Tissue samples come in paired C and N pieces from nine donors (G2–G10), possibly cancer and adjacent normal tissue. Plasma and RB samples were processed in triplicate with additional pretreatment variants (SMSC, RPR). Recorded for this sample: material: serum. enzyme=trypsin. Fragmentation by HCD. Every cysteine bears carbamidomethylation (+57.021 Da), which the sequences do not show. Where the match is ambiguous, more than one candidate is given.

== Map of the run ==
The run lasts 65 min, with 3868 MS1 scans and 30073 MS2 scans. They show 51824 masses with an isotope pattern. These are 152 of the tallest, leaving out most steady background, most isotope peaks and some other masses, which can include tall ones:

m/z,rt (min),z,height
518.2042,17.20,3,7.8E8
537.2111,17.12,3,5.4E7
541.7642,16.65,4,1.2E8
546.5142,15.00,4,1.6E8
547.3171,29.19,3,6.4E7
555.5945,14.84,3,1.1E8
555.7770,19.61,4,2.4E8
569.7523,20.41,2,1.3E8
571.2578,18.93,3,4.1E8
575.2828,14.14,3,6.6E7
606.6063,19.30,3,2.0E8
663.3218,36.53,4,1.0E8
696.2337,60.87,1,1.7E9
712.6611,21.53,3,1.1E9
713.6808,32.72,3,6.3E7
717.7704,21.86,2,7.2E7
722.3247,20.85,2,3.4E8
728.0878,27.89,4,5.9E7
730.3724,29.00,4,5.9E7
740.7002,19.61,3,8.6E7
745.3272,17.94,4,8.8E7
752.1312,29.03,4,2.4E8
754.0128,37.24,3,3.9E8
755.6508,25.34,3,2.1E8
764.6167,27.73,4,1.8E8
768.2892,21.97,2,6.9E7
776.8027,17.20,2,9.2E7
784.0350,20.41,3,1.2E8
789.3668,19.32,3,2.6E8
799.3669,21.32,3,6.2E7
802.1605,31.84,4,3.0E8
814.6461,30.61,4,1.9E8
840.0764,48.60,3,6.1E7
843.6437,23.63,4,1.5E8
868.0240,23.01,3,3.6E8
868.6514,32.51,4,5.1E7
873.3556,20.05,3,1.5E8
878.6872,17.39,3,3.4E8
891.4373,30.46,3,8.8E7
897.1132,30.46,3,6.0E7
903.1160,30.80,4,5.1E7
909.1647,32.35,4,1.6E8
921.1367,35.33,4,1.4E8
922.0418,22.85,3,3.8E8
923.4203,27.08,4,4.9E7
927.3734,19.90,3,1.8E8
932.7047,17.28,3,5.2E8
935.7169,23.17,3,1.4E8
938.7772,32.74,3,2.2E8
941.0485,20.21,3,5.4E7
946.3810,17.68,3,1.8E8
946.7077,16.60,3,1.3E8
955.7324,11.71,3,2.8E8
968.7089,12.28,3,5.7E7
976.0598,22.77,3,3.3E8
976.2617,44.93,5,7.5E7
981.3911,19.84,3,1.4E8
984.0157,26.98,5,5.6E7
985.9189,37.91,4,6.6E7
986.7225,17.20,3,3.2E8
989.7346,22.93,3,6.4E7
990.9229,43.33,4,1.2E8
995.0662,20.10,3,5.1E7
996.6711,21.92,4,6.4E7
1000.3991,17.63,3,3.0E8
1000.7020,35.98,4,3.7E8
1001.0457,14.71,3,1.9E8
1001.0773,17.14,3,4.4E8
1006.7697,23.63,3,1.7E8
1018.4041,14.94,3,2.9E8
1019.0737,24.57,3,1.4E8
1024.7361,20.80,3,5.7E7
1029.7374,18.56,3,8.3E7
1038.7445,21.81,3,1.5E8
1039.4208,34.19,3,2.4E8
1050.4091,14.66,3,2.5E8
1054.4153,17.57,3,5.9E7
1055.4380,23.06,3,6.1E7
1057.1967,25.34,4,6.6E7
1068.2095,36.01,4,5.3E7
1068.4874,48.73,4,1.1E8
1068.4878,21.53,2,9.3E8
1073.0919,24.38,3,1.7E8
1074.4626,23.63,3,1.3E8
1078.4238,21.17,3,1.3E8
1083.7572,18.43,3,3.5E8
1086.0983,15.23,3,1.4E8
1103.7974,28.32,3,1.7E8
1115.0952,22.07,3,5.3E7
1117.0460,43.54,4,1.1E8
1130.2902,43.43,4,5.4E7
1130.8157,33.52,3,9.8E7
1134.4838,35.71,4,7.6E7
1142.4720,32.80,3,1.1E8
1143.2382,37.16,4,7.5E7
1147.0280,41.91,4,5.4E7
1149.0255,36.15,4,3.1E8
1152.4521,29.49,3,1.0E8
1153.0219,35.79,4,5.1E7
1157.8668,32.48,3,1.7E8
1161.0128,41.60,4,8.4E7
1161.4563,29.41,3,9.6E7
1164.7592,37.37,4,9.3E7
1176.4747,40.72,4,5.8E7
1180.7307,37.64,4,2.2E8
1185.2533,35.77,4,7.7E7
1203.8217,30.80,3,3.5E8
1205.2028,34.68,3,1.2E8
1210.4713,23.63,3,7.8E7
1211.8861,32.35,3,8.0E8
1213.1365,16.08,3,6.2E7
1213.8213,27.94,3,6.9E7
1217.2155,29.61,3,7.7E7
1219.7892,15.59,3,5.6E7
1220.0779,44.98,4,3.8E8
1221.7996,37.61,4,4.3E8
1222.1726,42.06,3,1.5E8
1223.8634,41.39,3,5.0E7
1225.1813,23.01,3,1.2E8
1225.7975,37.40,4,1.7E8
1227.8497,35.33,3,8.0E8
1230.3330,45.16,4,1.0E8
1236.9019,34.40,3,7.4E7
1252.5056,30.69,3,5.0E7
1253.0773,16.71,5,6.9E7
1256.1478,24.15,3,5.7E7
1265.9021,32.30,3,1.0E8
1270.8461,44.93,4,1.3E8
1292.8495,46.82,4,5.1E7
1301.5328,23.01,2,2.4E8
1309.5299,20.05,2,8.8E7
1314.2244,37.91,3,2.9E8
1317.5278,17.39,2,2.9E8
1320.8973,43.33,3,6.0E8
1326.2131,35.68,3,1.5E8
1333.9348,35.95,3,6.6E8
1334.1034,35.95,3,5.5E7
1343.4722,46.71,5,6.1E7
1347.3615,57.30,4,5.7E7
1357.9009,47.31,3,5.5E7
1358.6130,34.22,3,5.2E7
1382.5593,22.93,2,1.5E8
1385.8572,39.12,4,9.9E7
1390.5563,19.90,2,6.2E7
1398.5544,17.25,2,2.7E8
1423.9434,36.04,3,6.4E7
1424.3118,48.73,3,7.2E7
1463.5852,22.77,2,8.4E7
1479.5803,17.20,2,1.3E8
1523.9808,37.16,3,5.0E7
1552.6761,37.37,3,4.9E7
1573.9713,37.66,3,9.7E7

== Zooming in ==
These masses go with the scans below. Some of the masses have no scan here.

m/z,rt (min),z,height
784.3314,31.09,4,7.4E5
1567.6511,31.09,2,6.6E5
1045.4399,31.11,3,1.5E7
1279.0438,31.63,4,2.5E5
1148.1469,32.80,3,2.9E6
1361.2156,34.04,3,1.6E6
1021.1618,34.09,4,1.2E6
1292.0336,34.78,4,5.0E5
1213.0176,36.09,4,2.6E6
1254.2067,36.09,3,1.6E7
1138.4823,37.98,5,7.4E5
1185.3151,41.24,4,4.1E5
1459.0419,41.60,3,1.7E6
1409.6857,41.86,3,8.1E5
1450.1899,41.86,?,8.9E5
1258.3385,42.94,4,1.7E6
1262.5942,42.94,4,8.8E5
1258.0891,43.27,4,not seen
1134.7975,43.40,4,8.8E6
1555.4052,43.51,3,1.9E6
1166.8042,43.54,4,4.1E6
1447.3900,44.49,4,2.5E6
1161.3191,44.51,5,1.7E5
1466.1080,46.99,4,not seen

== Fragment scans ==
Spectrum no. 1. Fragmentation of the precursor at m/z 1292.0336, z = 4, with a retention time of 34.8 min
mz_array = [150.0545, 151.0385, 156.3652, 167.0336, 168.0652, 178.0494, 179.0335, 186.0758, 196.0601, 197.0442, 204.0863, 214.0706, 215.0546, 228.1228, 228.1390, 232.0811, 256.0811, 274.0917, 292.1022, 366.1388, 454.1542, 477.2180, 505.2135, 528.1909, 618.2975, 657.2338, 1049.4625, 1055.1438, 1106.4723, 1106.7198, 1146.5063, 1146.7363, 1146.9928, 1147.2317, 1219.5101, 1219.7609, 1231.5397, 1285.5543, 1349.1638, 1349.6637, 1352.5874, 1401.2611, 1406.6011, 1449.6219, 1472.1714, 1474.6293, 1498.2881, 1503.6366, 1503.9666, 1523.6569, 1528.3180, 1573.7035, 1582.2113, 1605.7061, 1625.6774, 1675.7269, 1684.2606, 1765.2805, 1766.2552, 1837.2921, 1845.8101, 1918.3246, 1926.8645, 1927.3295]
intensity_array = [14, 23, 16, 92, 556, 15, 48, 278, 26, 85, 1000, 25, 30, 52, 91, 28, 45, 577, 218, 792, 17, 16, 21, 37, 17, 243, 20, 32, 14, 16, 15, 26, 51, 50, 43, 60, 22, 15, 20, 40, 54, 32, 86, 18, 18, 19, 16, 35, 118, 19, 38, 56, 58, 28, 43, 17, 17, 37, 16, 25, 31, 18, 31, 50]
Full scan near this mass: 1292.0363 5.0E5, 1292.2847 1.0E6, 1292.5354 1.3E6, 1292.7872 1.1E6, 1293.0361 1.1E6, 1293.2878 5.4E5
Best match: none found

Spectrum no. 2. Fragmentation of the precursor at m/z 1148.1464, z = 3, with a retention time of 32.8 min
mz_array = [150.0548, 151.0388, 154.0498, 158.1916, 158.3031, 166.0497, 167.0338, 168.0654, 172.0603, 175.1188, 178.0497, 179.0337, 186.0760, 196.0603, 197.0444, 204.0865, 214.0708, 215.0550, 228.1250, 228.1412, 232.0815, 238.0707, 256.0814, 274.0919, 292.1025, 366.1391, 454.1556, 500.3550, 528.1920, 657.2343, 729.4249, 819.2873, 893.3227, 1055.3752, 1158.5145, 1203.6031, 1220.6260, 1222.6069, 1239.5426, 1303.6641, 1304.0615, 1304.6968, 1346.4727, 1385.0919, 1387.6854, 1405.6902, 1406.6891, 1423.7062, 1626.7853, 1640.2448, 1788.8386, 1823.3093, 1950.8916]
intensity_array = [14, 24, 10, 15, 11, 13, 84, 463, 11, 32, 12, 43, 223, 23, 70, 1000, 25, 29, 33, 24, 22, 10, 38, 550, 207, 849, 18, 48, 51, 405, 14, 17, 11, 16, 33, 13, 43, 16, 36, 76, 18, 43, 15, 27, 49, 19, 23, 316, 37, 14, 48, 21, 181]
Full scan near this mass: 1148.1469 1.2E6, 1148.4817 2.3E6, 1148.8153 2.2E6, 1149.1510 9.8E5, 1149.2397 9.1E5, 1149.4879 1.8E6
Best match: NFTENDLLVR, glycosylated (about 2222 Da of glycan, composition uncertain) - probable
Peak labels:
m/z 175.12: y1
m/z 500.36: y4
m/z 729.42: y6
m/z 168.07: oxonium HexNAc-2H2O
m/z 186.08: oxonium HexNAc-H2O
m/z 204.09: oxonium HexNAc
m/z 274.09: oxonium NeuAc-H2O
m/z 292.10: oxonium NeuAc
m/z 366.14: oxonium HexHexNAc
m/z 528.19: oxonium Hex2HexNAc
m/z 657.23: oxonium HexHexNAcNeuAc
m/z 1220.63: Y0
m/z 1423.71: Y1
m/z 1626.79: Y2
m/z 1788.84: Y3
m/z 1950.89: Y4

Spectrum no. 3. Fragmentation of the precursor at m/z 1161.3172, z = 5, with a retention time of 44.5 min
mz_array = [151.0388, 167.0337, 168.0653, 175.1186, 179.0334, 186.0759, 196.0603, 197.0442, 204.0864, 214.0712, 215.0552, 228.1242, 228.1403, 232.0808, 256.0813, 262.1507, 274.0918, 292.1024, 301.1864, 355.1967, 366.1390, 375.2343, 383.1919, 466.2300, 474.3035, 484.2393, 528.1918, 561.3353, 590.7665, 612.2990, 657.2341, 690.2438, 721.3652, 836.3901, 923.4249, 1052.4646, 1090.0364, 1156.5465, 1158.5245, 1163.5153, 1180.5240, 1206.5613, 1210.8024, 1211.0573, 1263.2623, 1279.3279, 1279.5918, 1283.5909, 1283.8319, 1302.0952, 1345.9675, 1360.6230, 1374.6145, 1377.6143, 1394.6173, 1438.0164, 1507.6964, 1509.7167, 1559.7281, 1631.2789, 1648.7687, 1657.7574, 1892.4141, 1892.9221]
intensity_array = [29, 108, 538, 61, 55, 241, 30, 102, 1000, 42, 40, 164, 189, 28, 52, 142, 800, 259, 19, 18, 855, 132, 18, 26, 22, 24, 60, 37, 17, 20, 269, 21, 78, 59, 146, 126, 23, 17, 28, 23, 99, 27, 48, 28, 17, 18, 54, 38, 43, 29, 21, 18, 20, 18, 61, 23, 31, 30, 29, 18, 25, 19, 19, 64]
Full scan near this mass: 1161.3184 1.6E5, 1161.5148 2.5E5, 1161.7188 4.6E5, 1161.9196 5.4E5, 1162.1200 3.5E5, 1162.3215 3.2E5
Best match: none found

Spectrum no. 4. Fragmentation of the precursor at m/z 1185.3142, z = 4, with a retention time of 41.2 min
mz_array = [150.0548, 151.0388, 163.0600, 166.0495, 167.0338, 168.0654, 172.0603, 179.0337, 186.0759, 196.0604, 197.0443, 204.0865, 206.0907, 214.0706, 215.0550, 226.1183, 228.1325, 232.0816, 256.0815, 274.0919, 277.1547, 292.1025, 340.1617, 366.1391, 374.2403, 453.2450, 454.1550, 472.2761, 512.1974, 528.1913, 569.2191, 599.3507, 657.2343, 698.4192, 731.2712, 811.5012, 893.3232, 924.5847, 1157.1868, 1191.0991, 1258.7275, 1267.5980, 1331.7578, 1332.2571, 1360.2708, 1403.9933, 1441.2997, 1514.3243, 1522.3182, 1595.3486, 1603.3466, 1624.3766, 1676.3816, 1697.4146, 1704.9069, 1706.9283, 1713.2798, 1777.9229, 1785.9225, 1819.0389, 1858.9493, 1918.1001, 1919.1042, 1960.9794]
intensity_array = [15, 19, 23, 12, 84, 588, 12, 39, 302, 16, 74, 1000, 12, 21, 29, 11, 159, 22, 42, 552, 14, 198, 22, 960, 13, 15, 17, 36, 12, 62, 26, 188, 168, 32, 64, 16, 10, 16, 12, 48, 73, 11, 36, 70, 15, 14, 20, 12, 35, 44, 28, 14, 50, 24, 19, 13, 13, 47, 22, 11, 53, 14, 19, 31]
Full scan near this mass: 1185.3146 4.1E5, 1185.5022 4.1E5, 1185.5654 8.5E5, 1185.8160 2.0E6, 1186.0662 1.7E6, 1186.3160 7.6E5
Best match: VGQLQLSHN(+2424.87)LSLVILVPQNLK - probable
Peak labels:
m/z 374.24: y3
m/z 599.35: y5
m/z 698.42: y6
m/z 811.50: y7
m/z 924.58: y8
m/z 168.07: oxonium HexNAc-2H2O
m/z 186.08: oxonium HexNAc-H2O
m/z 204.09: oxonium HexNAc
m/z 274.09: oxonium NeuAc-H2O
m/z 292.10: oxonium NeuAc
m/z 366.14: oxonium HexHexNAc
m/z 512.20: oxonium HexHexNAcFuc
m/z 528.19: oxonium Hex2HexNAc
m/z 657.23: oxonium HexHexNAcNeuAc
m/z 1157.19: Y0++
m/z 1258.73: Y1++
m/z 1331.76: Y1+Fuc++
m/z 1360.27: Y2++
m/z 1441.30: Y3++
m/z 1522.32: Y4++
m/z 1603.35: Y5++
m/z 226.12: int PQ
m/z 228.13: int NL
m/z 340.16: int PQN
m/z 453.25: int PQNL
m/z 1332.26: Y1+Fuc++ iso1

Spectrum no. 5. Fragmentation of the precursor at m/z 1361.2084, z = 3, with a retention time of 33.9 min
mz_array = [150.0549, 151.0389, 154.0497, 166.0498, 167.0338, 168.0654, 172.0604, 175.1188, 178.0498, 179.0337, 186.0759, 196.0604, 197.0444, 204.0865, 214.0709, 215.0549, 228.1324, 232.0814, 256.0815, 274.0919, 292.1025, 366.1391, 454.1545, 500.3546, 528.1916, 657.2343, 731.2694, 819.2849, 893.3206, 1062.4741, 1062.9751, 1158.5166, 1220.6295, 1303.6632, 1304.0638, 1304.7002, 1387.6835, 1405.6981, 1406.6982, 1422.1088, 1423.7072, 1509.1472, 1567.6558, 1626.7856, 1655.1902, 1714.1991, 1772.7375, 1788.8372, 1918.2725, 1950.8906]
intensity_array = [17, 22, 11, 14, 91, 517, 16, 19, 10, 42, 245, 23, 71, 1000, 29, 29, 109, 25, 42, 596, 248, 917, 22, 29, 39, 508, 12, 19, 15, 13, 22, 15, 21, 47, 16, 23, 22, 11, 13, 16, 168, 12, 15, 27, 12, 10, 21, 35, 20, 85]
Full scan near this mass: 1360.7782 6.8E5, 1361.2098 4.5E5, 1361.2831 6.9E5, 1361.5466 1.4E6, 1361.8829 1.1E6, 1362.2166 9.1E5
Best match: N(+2861.00)FTENDLLVR - probable
Peak labels:
m/z 175.12: y1
m/z 500.35: y4
m/z 168.07: oxonium HexNAc-2H2O
m/z 186.08: oxonium HexNAc-H2O
m/z 204.09: oxonium HexNAc
m/z 274.09: oxonium NeuAc-H2O
m/z 292.10: oxonium NeuAc
m/z 366.14: oxonium HexHexNAc
m/z 528.19: oxonium Hex2HexNAc
m/z 657.23: oxonium HexHexNAcNeuAc
m/z 1220.63: Y0
m/z 1423.71: Y1
m/z 1626.79: Y2
m/z 1788.84: Y3
m/z 1950.89: Y4

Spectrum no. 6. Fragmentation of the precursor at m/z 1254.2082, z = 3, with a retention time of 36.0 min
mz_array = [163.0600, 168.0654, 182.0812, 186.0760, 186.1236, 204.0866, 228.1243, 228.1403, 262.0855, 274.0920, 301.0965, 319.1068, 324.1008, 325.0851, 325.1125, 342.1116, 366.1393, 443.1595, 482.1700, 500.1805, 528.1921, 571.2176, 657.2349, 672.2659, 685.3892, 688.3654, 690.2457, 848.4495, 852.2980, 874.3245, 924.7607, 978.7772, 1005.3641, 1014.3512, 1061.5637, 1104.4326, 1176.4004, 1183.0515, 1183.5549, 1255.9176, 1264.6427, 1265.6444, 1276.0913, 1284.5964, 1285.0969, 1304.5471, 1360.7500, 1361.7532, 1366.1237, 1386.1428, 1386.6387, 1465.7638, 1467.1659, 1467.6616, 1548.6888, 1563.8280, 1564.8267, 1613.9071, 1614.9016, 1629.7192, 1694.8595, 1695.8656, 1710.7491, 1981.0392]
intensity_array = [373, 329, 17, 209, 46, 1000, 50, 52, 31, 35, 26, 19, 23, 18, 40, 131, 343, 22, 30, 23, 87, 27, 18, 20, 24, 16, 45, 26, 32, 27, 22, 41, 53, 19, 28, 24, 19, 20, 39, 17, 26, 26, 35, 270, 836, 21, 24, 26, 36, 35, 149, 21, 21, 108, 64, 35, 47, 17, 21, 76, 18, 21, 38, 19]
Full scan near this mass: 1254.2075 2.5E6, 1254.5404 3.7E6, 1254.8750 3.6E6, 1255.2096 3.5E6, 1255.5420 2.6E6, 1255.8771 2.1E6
Best match: unknown

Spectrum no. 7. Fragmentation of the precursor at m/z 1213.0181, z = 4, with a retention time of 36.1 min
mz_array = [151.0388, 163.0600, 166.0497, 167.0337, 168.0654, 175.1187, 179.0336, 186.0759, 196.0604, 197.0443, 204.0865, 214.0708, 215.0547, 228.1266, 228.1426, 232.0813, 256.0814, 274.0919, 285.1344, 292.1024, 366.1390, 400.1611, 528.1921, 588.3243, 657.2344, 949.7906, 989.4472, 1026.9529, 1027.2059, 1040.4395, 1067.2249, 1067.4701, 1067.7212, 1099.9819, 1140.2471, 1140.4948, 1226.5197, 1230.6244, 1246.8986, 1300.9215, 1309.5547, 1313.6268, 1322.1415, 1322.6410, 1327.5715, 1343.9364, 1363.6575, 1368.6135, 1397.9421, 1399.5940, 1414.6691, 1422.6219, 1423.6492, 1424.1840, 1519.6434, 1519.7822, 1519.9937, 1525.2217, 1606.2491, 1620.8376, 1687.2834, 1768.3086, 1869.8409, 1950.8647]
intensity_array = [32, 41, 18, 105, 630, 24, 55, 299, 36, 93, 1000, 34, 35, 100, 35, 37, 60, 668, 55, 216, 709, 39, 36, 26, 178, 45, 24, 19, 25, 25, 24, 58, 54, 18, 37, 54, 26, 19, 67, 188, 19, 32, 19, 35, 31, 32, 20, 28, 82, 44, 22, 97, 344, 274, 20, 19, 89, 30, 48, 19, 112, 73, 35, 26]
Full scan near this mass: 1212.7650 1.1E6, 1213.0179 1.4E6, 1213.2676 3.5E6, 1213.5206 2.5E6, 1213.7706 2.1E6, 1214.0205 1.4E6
Best match: FHDVSESTHWTPFLN(+2204.77)ASVHYIR picked at isotope +1 - probable
Peak labels:
m/z 175.12: y1
m/z 588.32: y4
m/z 285.13: b2
m/z 400.16: b3
m/z 1040.44: b9
m/z 1226.52: b10
m/z 1327.57: b11
m/z 1869.84: b16
m/z 1309.55: b11-H2O
m/z 168.07: oxonium HexNAc-2H2O
m/z 186.08: oxonium HexNAc-H2O
m/z 204.09: oxonium HexNAc
m/z 274.09: oxonium NeuAc-H2O
m/z 292.10: oxonium NeuAc
m/z 366.14: oxonium HexHexNAc
m/z 528.19: oxonium Hex2HexNAc
m/z 657.23: oxonium HexHexNAcNeuAc
m/z 1322.14: Y0++
m/z 1525.22: Y2++
m/z 1606.25: Y3++
m/z 1687.28: Y4++
m/z 1768.31: Y5++
m/z 1322.64: Y0++ iso1

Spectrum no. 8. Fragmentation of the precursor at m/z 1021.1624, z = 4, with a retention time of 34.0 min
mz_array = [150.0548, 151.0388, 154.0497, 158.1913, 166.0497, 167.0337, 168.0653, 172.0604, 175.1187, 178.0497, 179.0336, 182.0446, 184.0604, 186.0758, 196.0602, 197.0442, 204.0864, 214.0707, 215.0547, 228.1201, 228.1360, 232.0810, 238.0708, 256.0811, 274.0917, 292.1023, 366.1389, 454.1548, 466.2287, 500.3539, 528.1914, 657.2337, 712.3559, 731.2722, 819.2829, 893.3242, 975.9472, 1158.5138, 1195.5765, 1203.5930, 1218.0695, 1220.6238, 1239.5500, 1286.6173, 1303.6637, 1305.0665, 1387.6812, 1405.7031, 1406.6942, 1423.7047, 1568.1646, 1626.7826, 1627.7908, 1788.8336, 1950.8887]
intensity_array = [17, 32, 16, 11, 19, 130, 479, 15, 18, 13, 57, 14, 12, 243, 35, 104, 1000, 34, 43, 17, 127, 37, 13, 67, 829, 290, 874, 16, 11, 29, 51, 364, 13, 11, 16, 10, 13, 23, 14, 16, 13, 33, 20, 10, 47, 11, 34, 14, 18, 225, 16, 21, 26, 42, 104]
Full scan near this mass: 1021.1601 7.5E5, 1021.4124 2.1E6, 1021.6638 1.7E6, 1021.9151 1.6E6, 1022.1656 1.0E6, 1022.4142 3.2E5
Best match: N(+2861.00)FTENDLLVR - probable
Peak labels:
m/z 175.12: y1
m/z 500.35: y4
m/z 168.07: oxonium HexNAc-2H2O
m/z 186.08: oxonium HexNAc-H2O
m/z 204.09: oxonium HexNAc
m/z 274.09: oxonium NeuAc-H2O
m/z 292.10: oxonium NeuAc
m/z 366.14: oxonium HexHexNAc
m/z 528.19: oxonium Hex2HexNAc
m/z 657.23: oxonium HexHexNAcNeuAc
m/z 712.36: Y1++
m/z 975.95: Y4++
m/z 1220.62: Y0
m/z 1423.70: Y1
m/z 1626.78: Y2
m/z 1788.83: Y3
m/z 1950.89: Y4
m/z 1627.79: Y2 iso1

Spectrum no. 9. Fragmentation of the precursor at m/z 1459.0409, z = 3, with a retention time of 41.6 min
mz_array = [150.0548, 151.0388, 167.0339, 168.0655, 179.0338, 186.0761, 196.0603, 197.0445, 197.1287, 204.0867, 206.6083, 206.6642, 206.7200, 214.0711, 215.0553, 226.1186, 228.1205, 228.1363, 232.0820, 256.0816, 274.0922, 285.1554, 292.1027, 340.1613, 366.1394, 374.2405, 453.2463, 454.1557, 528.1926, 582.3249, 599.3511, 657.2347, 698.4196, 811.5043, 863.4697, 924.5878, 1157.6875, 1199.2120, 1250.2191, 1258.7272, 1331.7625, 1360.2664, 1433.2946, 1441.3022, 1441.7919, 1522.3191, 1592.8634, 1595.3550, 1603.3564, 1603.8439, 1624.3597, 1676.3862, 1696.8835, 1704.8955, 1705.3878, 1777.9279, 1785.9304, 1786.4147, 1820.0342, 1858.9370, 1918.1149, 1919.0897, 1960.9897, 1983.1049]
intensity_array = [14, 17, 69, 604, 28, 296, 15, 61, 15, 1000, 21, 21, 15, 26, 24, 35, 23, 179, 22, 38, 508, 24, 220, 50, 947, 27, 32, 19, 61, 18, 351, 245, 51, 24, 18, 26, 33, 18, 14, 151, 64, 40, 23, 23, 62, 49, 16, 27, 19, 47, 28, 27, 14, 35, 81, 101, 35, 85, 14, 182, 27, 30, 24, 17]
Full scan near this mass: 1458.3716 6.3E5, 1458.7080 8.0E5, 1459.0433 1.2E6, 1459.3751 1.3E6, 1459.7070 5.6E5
Best match: VGQLQLSHN(+2059.73)LSLVILVPQNLK picked at isotope +2 - probable
Peak labels:
m/z 374.24: y3
m/z 599.35: y5
m/z 698.42: y6
m/z 811.50: y7
m/z 924.59: y8
m/z 285.16: b3
m/z 863.47: b8
m/z 582.32: y5-NH3
m/z 168.07: oxonium HexNAc-2H2O
m/z 186.08: oxonium HexNAc-H2O
m/z 204.09: oxonium HexNAc
m/z 274.09: oxonium NeuAc-H2O
m/z 292.10: oxonium NeuAc
m/z 366.14: oxonium HexHexNAc
m/z 528.19: oxonium Hex2HexNAc
m/z 657.23: oxonium HexHexNAcNeuAc
m/z 1258.73: Y1++
m/z 1331.76: Y1+Fuc++
m/z 1360.27: Y2++
m/z 1433.29: Y2+Fuc++
m/z 1441.30: Y3++
m/z 1522.32: Y4++
m/z 1603.36: Y5++
m/z 197.13: int VP
m/z 226.12: int PQ
m/z 228.14: int NL
m/z 340.16: int PQN
m/z 453.25: int PQNL
m/z 1441.79: Y3++ iso1

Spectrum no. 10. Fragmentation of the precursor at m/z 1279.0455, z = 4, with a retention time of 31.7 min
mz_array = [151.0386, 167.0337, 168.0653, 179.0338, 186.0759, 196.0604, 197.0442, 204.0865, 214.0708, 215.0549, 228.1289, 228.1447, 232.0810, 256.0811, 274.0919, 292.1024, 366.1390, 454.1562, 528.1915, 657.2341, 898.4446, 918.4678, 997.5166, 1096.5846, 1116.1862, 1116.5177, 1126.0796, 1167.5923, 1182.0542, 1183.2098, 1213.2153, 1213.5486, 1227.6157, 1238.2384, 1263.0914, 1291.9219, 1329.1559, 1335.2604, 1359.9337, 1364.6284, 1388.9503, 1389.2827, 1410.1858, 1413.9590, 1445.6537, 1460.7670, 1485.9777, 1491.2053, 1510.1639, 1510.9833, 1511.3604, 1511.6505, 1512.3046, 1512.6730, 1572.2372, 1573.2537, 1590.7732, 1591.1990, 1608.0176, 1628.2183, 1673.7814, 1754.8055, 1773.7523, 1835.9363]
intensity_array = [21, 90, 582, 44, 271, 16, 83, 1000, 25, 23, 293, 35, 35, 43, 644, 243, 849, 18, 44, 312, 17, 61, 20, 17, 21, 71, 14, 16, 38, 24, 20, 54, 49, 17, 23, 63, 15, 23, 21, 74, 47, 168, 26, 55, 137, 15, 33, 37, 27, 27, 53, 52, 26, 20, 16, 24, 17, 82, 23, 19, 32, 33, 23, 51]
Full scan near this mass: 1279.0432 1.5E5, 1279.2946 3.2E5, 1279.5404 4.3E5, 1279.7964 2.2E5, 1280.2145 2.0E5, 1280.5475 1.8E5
Best match: not identified

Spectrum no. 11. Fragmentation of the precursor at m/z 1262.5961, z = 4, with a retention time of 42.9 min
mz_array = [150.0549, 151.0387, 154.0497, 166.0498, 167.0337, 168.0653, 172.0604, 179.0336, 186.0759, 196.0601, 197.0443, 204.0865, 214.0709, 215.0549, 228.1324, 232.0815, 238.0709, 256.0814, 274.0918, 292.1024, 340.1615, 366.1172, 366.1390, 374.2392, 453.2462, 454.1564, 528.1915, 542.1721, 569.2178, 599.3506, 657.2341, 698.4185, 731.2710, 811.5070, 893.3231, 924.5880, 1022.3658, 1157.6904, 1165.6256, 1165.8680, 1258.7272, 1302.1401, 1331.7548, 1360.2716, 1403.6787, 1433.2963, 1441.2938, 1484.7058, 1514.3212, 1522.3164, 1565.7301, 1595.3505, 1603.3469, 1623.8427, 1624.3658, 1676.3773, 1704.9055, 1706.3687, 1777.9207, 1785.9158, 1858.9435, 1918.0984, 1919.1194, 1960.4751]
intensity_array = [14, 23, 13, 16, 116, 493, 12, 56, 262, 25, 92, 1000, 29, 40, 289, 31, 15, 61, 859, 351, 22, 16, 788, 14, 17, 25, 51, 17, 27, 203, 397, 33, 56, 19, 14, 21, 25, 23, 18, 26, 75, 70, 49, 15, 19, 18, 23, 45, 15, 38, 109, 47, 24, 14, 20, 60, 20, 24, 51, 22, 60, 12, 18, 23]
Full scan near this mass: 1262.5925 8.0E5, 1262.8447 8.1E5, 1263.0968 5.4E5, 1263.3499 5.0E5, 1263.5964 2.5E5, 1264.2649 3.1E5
Best match: VGQLQLSHNLSLVILVPQNLK with an N-glycan of about 2733 Da, composition not settled, taking the precursor as the M+1 isotope peak - probable
Peak labels:
m/z 374.24: y3
m/z 599.35: y5
m/z 698.42: y6
m/z 811.51: y7
m/z 924.59: y8
m/z 168.07: oxonium HexNAc-2H2O
m/z 186.08: oxonium HexNAc-H2O
m/z 204.09: oxonium HexNAc
m/z 274.09: oxonium NeuAc-H2O
m/z 292.10: oxonium NeuAc
m/z 366.14: oxonium HexHexNAc
m/z 528.19: oxonium Hex2HexNAc
m/z 657.23: oxonium HexHexNAcNeuAc
m/z 1258.73: Y1++
m/z 1331.75: Y1+Fuc++
m/z 1360.27: Y2++
m/z 1433.30: Y2+Fuc++
m/z 1441.29: Y3++
m/z 1522.32: Y4++
m/z 1603.35: Y5++
m/z 228.13: int NL
m/z 340.16: int PQN
m/z 453.25: int PQNL

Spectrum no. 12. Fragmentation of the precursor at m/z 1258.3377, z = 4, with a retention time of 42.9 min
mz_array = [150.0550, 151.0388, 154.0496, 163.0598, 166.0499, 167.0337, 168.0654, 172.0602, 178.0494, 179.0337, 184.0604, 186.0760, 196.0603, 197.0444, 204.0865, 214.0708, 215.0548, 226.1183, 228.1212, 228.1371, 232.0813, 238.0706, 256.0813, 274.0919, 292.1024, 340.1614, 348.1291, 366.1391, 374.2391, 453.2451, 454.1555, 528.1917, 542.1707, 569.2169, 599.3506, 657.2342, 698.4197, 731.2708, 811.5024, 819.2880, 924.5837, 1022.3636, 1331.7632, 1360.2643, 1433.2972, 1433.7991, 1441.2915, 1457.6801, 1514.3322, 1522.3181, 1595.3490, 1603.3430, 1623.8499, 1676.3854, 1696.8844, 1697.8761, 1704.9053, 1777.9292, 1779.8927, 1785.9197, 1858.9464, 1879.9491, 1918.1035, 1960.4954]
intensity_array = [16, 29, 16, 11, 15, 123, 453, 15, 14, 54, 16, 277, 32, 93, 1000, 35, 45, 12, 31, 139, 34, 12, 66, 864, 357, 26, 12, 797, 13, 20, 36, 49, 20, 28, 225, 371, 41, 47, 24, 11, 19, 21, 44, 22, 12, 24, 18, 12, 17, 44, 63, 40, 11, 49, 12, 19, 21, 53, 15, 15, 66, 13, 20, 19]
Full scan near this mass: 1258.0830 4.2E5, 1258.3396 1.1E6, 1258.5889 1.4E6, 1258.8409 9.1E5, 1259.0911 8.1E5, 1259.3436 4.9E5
Best match: VGQLQLSHN(+2715.96)LSLVILVPQNLK picked at isotope +1 - probable
Peak labels:
m/z 374.24: y3
m/z 599.35: y5
m/z 698.42: y6
m/z 811.50: y7
m/z 924.58: y8
m/z 168.07: oxonium HexNAc-2H2O
m/z 186.08: oxonium HexNAc-H2O
m/z 204.09: oxonium HexNAc
m/z 274.09: oxonium NeuAc-H2O
m/z 292.10: oxonium NeuAc
m/z 366.14: oxonium HexHexNAc
m/z 528.19: oxonium Hex2HexNAc
m/z 657.23: oxonium HexHexNAcNeuAc
m/z 1331.76: Y1+Fuc++
m/z 1360.26: Y2++
m/z 1433.30: Y2+Fuc++
m/z 1441.29: Y3++
m/z 1522.32: Y4++
m/z 1603.34: Y5++
m/z 226.12: int PQ
m/z 340.16: int PQN
m/z 453.25: int PQNL
m/z 1433.80: Y2+Fuc++ iso1

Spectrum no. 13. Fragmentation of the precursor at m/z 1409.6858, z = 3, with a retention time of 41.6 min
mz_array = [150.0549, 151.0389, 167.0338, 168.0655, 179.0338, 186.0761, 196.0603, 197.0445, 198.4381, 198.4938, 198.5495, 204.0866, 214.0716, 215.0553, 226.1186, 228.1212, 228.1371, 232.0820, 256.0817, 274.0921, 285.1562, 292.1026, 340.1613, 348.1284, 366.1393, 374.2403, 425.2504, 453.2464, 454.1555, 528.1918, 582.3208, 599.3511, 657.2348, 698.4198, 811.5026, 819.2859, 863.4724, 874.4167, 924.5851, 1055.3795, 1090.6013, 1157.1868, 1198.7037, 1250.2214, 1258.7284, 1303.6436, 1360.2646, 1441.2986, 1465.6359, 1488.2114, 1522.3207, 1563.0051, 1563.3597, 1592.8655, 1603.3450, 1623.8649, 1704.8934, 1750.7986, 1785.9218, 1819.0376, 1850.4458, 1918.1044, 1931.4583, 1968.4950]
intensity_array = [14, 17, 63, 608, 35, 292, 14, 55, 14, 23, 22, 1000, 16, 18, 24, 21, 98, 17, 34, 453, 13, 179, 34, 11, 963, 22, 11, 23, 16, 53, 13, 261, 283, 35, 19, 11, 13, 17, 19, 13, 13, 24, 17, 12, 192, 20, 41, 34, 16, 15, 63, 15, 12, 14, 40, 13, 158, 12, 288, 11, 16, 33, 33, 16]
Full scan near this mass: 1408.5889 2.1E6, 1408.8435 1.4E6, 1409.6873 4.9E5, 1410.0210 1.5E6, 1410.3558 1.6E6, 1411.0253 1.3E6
Best match: VGQLQLSHN(+1913.68)LSLVILVPQNLK - probable
Peak labels:
m/z 374.24: y3
m/z 599.35: y5
m/z 698.42: y6
m/z 811.50: y7
m/z 924.59: y8
m/z 285.16: b3
m/z 863.47: b8
m/z 1090.60: b10
m/z 582.32: y5-NH3
m/z 168.07: oxonium HexNAc-2H2O
m/z 186.08: oxonium HexNAc-H2O
m/z 204.09: oxonium HexNAc
m/z 274.09: oxonium NeuAc-H2O
m/z 292.10: oxonium NeuAc
m/z 366.14: oxonium HexHexNAc
m/z 528.19: oxonium Hex2HexNAc
m/z 657.23: oxonium HexHexNAcNeuAc
m/z 1157.19: Y0++
m/z 1258.73: Y1++
m/z 1360.26: Y2++
m/z 1441.30: Y3++
m/z 1522.32: Y4++
m/z 1603.35: Y5++
m/z 226.12: int PQ
m/z 340.16: int PQN
m/z 453.25: int PQNL

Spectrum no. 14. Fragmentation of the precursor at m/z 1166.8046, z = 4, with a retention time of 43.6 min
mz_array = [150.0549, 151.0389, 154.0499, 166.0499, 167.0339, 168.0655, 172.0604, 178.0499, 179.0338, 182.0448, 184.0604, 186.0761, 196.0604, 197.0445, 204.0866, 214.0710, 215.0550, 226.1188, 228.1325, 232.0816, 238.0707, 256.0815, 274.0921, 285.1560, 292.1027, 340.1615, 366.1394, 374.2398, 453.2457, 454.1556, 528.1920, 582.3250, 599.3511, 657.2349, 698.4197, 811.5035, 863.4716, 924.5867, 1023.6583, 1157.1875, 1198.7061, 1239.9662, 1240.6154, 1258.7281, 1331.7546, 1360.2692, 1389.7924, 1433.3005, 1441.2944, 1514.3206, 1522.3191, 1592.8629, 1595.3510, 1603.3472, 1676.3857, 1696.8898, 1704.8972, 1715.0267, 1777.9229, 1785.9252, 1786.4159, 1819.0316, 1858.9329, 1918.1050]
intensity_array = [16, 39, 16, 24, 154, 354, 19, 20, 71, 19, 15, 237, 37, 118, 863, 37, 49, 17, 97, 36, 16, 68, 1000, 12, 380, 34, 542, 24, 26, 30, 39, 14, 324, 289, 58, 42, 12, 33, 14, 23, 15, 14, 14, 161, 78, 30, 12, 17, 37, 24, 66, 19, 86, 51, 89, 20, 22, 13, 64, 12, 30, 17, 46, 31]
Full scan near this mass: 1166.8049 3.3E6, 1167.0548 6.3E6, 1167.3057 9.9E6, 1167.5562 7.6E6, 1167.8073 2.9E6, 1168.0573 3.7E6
Best match: VGQLQLSHN(+2350.83)LSLVILVPQNLK - probable
Peak labels:
m/z 374.24: y3
m/z 599.35: y5
m/z 698.42: y6
m/z 811.50: y7
m/z 924.59: y8
m/z 1023.66: y9
m/z 285.16: b3
m/z 863.47: b8
m/z 1389.79: b13
m/z 1715.03: b16
m/z 582.33: y5-NH3
m/z 168.07: oxonium HexNAc-2H2O
m/z 186.08: oxonium HexNAc-H2O
m/z 204.09: oxonium HexNAc
m/z 274.09: oxonium NeuAc-H2O
m/z 292.10: oxonium NeuAc
m/z 366.14: oxonium HexHexNAc
m/z 528.19: oxonium Hex2HexNAc
m/z 657.23: oxonium HexHexNAcNeuAc
m/z 1157.19: Y0++
m/z 1258.73: Y1++
m/z 1331.75: Y1+Fuc++
m/z 1360.27: Y2++
m/z 1433.30: Y2+Fuc++
m/z 1441.29: Y3++
m/z 1522.32: Y4++
m/z 1603.35: Y5++
m/z 226.12: int PQ
m/z 228.13: int NL
m/z 340.16: int PQN
m/z 453.25: int PQNL

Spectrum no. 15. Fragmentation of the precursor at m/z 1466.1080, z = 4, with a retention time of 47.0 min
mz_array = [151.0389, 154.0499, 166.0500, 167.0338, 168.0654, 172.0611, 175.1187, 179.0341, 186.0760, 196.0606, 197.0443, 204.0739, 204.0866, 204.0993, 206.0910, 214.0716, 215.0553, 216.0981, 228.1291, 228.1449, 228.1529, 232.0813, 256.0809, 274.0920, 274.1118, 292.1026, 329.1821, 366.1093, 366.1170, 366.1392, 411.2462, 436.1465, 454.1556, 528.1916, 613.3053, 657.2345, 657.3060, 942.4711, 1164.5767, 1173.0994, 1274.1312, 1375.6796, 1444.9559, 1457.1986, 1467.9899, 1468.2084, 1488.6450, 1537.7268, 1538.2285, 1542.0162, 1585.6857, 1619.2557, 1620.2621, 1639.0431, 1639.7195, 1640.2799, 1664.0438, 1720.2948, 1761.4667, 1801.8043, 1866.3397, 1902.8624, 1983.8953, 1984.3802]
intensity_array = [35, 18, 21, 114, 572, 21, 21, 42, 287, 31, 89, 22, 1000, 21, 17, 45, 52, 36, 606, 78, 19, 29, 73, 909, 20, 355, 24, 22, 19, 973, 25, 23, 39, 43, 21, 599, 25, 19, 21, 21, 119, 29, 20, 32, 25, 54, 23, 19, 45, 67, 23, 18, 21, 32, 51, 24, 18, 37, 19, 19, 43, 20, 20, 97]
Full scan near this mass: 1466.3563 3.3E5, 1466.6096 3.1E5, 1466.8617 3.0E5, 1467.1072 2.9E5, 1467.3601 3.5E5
Best match: SQILEGLGFN(+3517.23)LTELSESDVHR - probable
Peak labels:
m/z 175.12: y1
m/z 411.25: y3
m/z 613.31: y5
m/z 942.47: y8
m/z 216.10: b2
m/z 329.18: b3
m/z 168.07: oxonium HexNAc-2H2O
m/z 186.08: oxonium HexNAc-H2O
m/z 204.09: oxonium HexNAc
m/z 274.09: oxonium NeuAc-H2O
m/z 292.10: oxonium NeuAc
m/z 366.14: oxonium HexHexNAc
m/z 528.19: oxonium Hex2HexNAc
m/z 657.23: oxonium HexHexNAcNeuAc
m/z 1274.13: Y1++
m/z 1375.68: Y2++
m/z 1537.73: Y4++
m/z 1538.23: Y4++ iso1

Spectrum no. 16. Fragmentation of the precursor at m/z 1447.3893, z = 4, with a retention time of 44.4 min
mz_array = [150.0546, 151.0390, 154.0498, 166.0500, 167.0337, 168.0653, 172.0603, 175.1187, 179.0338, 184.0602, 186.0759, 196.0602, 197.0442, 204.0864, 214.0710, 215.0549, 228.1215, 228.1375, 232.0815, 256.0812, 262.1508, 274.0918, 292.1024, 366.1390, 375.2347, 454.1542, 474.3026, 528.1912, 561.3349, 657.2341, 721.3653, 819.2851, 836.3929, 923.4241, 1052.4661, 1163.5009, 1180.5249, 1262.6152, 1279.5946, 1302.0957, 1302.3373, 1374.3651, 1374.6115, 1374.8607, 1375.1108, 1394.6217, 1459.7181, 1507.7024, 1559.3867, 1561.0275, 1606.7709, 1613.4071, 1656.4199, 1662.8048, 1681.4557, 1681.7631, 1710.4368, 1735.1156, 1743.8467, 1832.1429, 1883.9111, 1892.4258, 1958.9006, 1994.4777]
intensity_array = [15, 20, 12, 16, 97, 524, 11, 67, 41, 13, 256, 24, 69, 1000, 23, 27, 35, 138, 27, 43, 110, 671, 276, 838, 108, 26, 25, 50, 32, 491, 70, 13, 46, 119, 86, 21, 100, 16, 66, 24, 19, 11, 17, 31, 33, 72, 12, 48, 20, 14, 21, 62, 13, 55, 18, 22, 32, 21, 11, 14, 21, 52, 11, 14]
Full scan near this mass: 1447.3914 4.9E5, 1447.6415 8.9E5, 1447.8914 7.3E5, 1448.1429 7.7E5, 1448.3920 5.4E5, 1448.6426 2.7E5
Best match: unassigned

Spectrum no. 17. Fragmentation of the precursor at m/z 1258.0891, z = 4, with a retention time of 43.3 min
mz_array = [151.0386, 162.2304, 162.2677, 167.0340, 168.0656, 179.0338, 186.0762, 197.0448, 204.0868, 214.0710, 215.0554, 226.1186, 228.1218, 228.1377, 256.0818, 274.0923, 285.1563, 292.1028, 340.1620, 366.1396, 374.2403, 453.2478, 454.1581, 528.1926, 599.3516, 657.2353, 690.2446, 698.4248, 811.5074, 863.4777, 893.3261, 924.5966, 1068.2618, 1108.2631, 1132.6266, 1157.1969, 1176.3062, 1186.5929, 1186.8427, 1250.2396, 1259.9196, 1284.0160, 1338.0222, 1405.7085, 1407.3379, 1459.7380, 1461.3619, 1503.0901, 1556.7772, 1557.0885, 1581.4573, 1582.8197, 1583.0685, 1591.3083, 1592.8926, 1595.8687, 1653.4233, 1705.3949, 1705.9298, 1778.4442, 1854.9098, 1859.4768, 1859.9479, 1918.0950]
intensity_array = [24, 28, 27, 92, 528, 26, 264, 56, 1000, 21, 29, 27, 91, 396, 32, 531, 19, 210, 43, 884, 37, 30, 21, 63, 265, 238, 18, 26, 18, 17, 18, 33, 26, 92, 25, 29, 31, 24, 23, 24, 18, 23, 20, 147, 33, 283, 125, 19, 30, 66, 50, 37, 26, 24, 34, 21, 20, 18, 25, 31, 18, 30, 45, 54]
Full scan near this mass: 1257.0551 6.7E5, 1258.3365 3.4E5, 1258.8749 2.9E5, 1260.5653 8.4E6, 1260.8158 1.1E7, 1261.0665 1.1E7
Best match: unidentified

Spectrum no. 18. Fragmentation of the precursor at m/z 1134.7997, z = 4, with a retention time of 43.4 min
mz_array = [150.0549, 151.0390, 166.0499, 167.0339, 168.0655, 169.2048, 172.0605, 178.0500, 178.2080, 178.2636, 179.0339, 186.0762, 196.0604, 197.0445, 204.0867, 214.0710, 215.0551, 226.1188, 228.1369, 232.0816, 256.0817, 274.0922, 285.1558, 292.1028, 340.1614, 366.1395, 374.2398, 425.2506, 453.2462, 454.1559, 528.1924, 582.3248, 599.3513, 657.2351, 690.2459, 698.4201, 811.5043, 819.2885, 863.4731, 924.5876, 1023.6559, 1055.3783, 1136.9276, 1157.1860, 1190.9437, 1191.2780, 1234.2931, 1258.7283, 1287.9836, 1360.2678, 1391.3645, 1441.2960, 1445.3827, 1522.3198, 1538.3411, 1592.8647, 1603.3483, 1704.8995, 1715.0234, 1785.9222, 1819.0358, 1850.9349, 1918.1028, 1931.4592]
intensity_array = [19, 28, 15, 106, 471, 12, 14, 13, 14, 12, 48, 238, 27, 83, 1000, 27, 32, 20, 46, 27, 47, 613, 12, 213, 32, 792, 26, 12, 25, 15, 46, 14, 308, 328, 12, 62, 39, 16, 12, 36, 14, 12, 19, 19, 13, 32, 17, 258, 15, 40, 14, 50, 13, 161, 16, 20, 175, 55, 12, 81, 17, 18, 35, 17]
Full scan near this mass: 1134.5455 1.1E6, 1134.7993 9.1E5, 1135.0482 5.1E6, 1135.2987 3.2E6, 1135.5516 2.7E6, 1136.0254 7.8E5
Best match: VGQLQLSHNLSLVILVPQNLK plus an N-glycan near 2223 Da; its composition is open - probable
Peak labels:
m/z 374.24: y3
m/z 599.35: y5
m/z 698.42: y6
m/z 811.50: y7
m/z 924.59: y8
m/z 1023.66: y9
m/z 285.16: b3
m/z 863.47: b8
m/z 1715.02: b16
m/z 582.32: y5-NH3
m/z 168.07: oxonium HexNAc-2H2O
m/z 186.08: oxonium HexNAc-H2O
m/z 204.09: oxonium HexNAc
m/z 366.14: oxonium HexHexNAc
m/z 528.19: oxonium Hex2HexNAc
m/z 1157.19: Y0++
m/z 1258.73: Y1++
m/z 1360.27: Y2++
m/z 1441.30: Y3++
m/z 1522.32: Y4++
m/z 1603.35: Y5++
m/z 226.12: int PQ
m/z 340.16: int PQN
m/z 453.25: int PQNL

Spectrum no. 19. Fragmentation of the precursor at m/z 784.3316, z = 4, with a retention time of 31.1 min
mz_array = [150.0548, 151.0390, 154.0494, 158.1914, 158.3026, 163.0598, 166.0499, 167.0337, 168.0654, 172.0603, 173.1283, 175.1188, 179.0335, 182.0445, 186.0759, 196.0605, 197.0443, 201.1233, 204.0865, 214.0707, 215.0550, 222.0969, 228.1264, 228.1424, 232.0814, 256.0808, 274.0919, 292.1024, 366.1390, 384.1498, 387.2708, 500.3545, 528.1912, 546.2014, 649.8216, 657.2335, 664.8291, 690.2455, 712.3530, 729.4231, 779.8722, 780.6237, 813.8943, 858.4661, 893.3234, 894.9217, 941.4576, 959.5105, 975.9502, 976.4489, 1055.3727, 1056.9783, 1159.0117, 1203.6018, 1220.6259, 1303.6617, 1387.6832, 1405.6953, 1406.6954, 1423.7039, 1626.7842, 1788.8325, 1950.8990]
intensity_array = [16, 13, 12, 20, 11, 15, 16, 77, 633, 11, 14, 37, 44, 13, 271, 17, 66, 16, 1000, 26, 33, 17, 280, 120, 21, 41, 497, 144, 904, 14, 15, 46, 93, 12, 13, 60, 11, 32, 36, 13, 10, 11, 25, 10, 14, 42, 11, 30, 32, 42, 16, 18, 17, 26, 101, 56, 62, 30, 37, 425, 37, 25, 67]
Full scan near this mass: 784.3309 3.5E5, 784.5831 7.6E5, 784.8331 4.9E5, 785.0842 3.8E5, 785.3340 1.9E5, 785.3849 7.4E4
Best match: NFTENDLLVR carrying about 1914 Da of N-glycan of unsettled composition - probable
Peak labels:
m/z 175.12: y1
m/z 387.27: y3
m/z 500.35: y4
m/z 729.42: y6
m/z 858.47: y7
m/z 959.51: y8
m/z 168.07: oxonium HexNAc-2H2O
m/z 186.08: oxonium HexNAc-H2O
m/z 204.09: oxonium HexNAc
m/z 274.09: oxonium NeuAc-H2O
m/z 292.10: oxonium NeuAc
m/z 366.14: oxonium HexHexNAc
m/z 528.19: oxonium Hex2HexNAc
m/z 657.23: oxonium HexHexNAcNeuAc
m/z 712.35: Y1++
m/z 813.89: Y2++
m/z 894.92: Y3++
m/z 975.95: Y4++
m/z 1056.98: Y5++
m/z 1220.63: Y0
m/z 1423.70: Y1
m/z 1626.78: Y2
m/z 1788.83: Y3
m/z 1950.90: Y4
m/z 976.45: Y4++ iso1

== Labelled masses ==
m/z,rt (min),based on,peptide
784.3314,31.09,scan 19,"NFTENDLLVR with an N-glycan of about 1914 Da, composition not settled"
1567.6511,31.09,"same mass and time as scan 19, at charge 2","NFTENDLLVR with an N-glycan of about 1914 Da, composition not settled"
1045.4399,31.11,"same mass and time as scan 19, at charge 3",NFTENDLLVR plus an N-glycan near 1914 Da; its composition is open
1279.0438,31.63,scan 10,unassigned
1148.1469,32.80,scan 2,NFTENDLLVR plus an N-glycan near 2222 Da; its composition is open
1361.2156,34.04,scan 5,N(+2861.00)FTENDLLVR
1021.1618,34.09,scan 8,N(+2861.00)FTENDLLVR
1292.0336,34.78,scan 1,unassigned
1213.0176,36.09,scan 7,FHDVSESTHWTPFLN(+2204.77)ASVHYIR picked at isotope +1
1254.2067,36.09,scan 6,unassigned
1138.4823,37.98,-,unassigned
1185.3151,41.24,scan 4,VGQLQLSHN(+2424.87)LSLVILVPQNLK
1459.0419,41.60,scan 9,VGQLQLSHN(+2059.73)LSLVILVPQNLK picked at isotope +2
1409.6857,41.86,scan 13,VGQLQLSHN(+1913.68)LSLVILVPQNLK
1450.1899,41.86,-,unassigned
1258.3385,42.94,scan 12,VGQLQLSHN(+2715.96)LSLVILVPQNLK picked at isotope +1
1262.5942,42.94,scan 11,"VGQLQLSHNLSLVILVPQNLK carrying about 2733 Da of N-glycan of unsettled composition, taking the precursor as the M+1 isotope peak"
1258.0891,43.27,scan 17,unassigned
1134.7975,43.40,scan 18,"VGQLQLSHNLSLVILVPQNLK, glycosylated (about 2223 Da of glycan, composition uncertain)"
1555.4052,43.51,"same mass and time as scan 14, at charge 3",VGQLQLSHN(+2350.83)LSLVILVPQNLK
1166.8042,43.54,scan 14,VGQLQLSHN(+2350.83)LSLVILVPQNLK
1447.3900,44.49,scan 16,unassigned
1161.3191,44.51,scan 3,unassigned
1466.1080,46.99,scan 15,SQILEGLGFN(+3517.23)LTELSESDVHR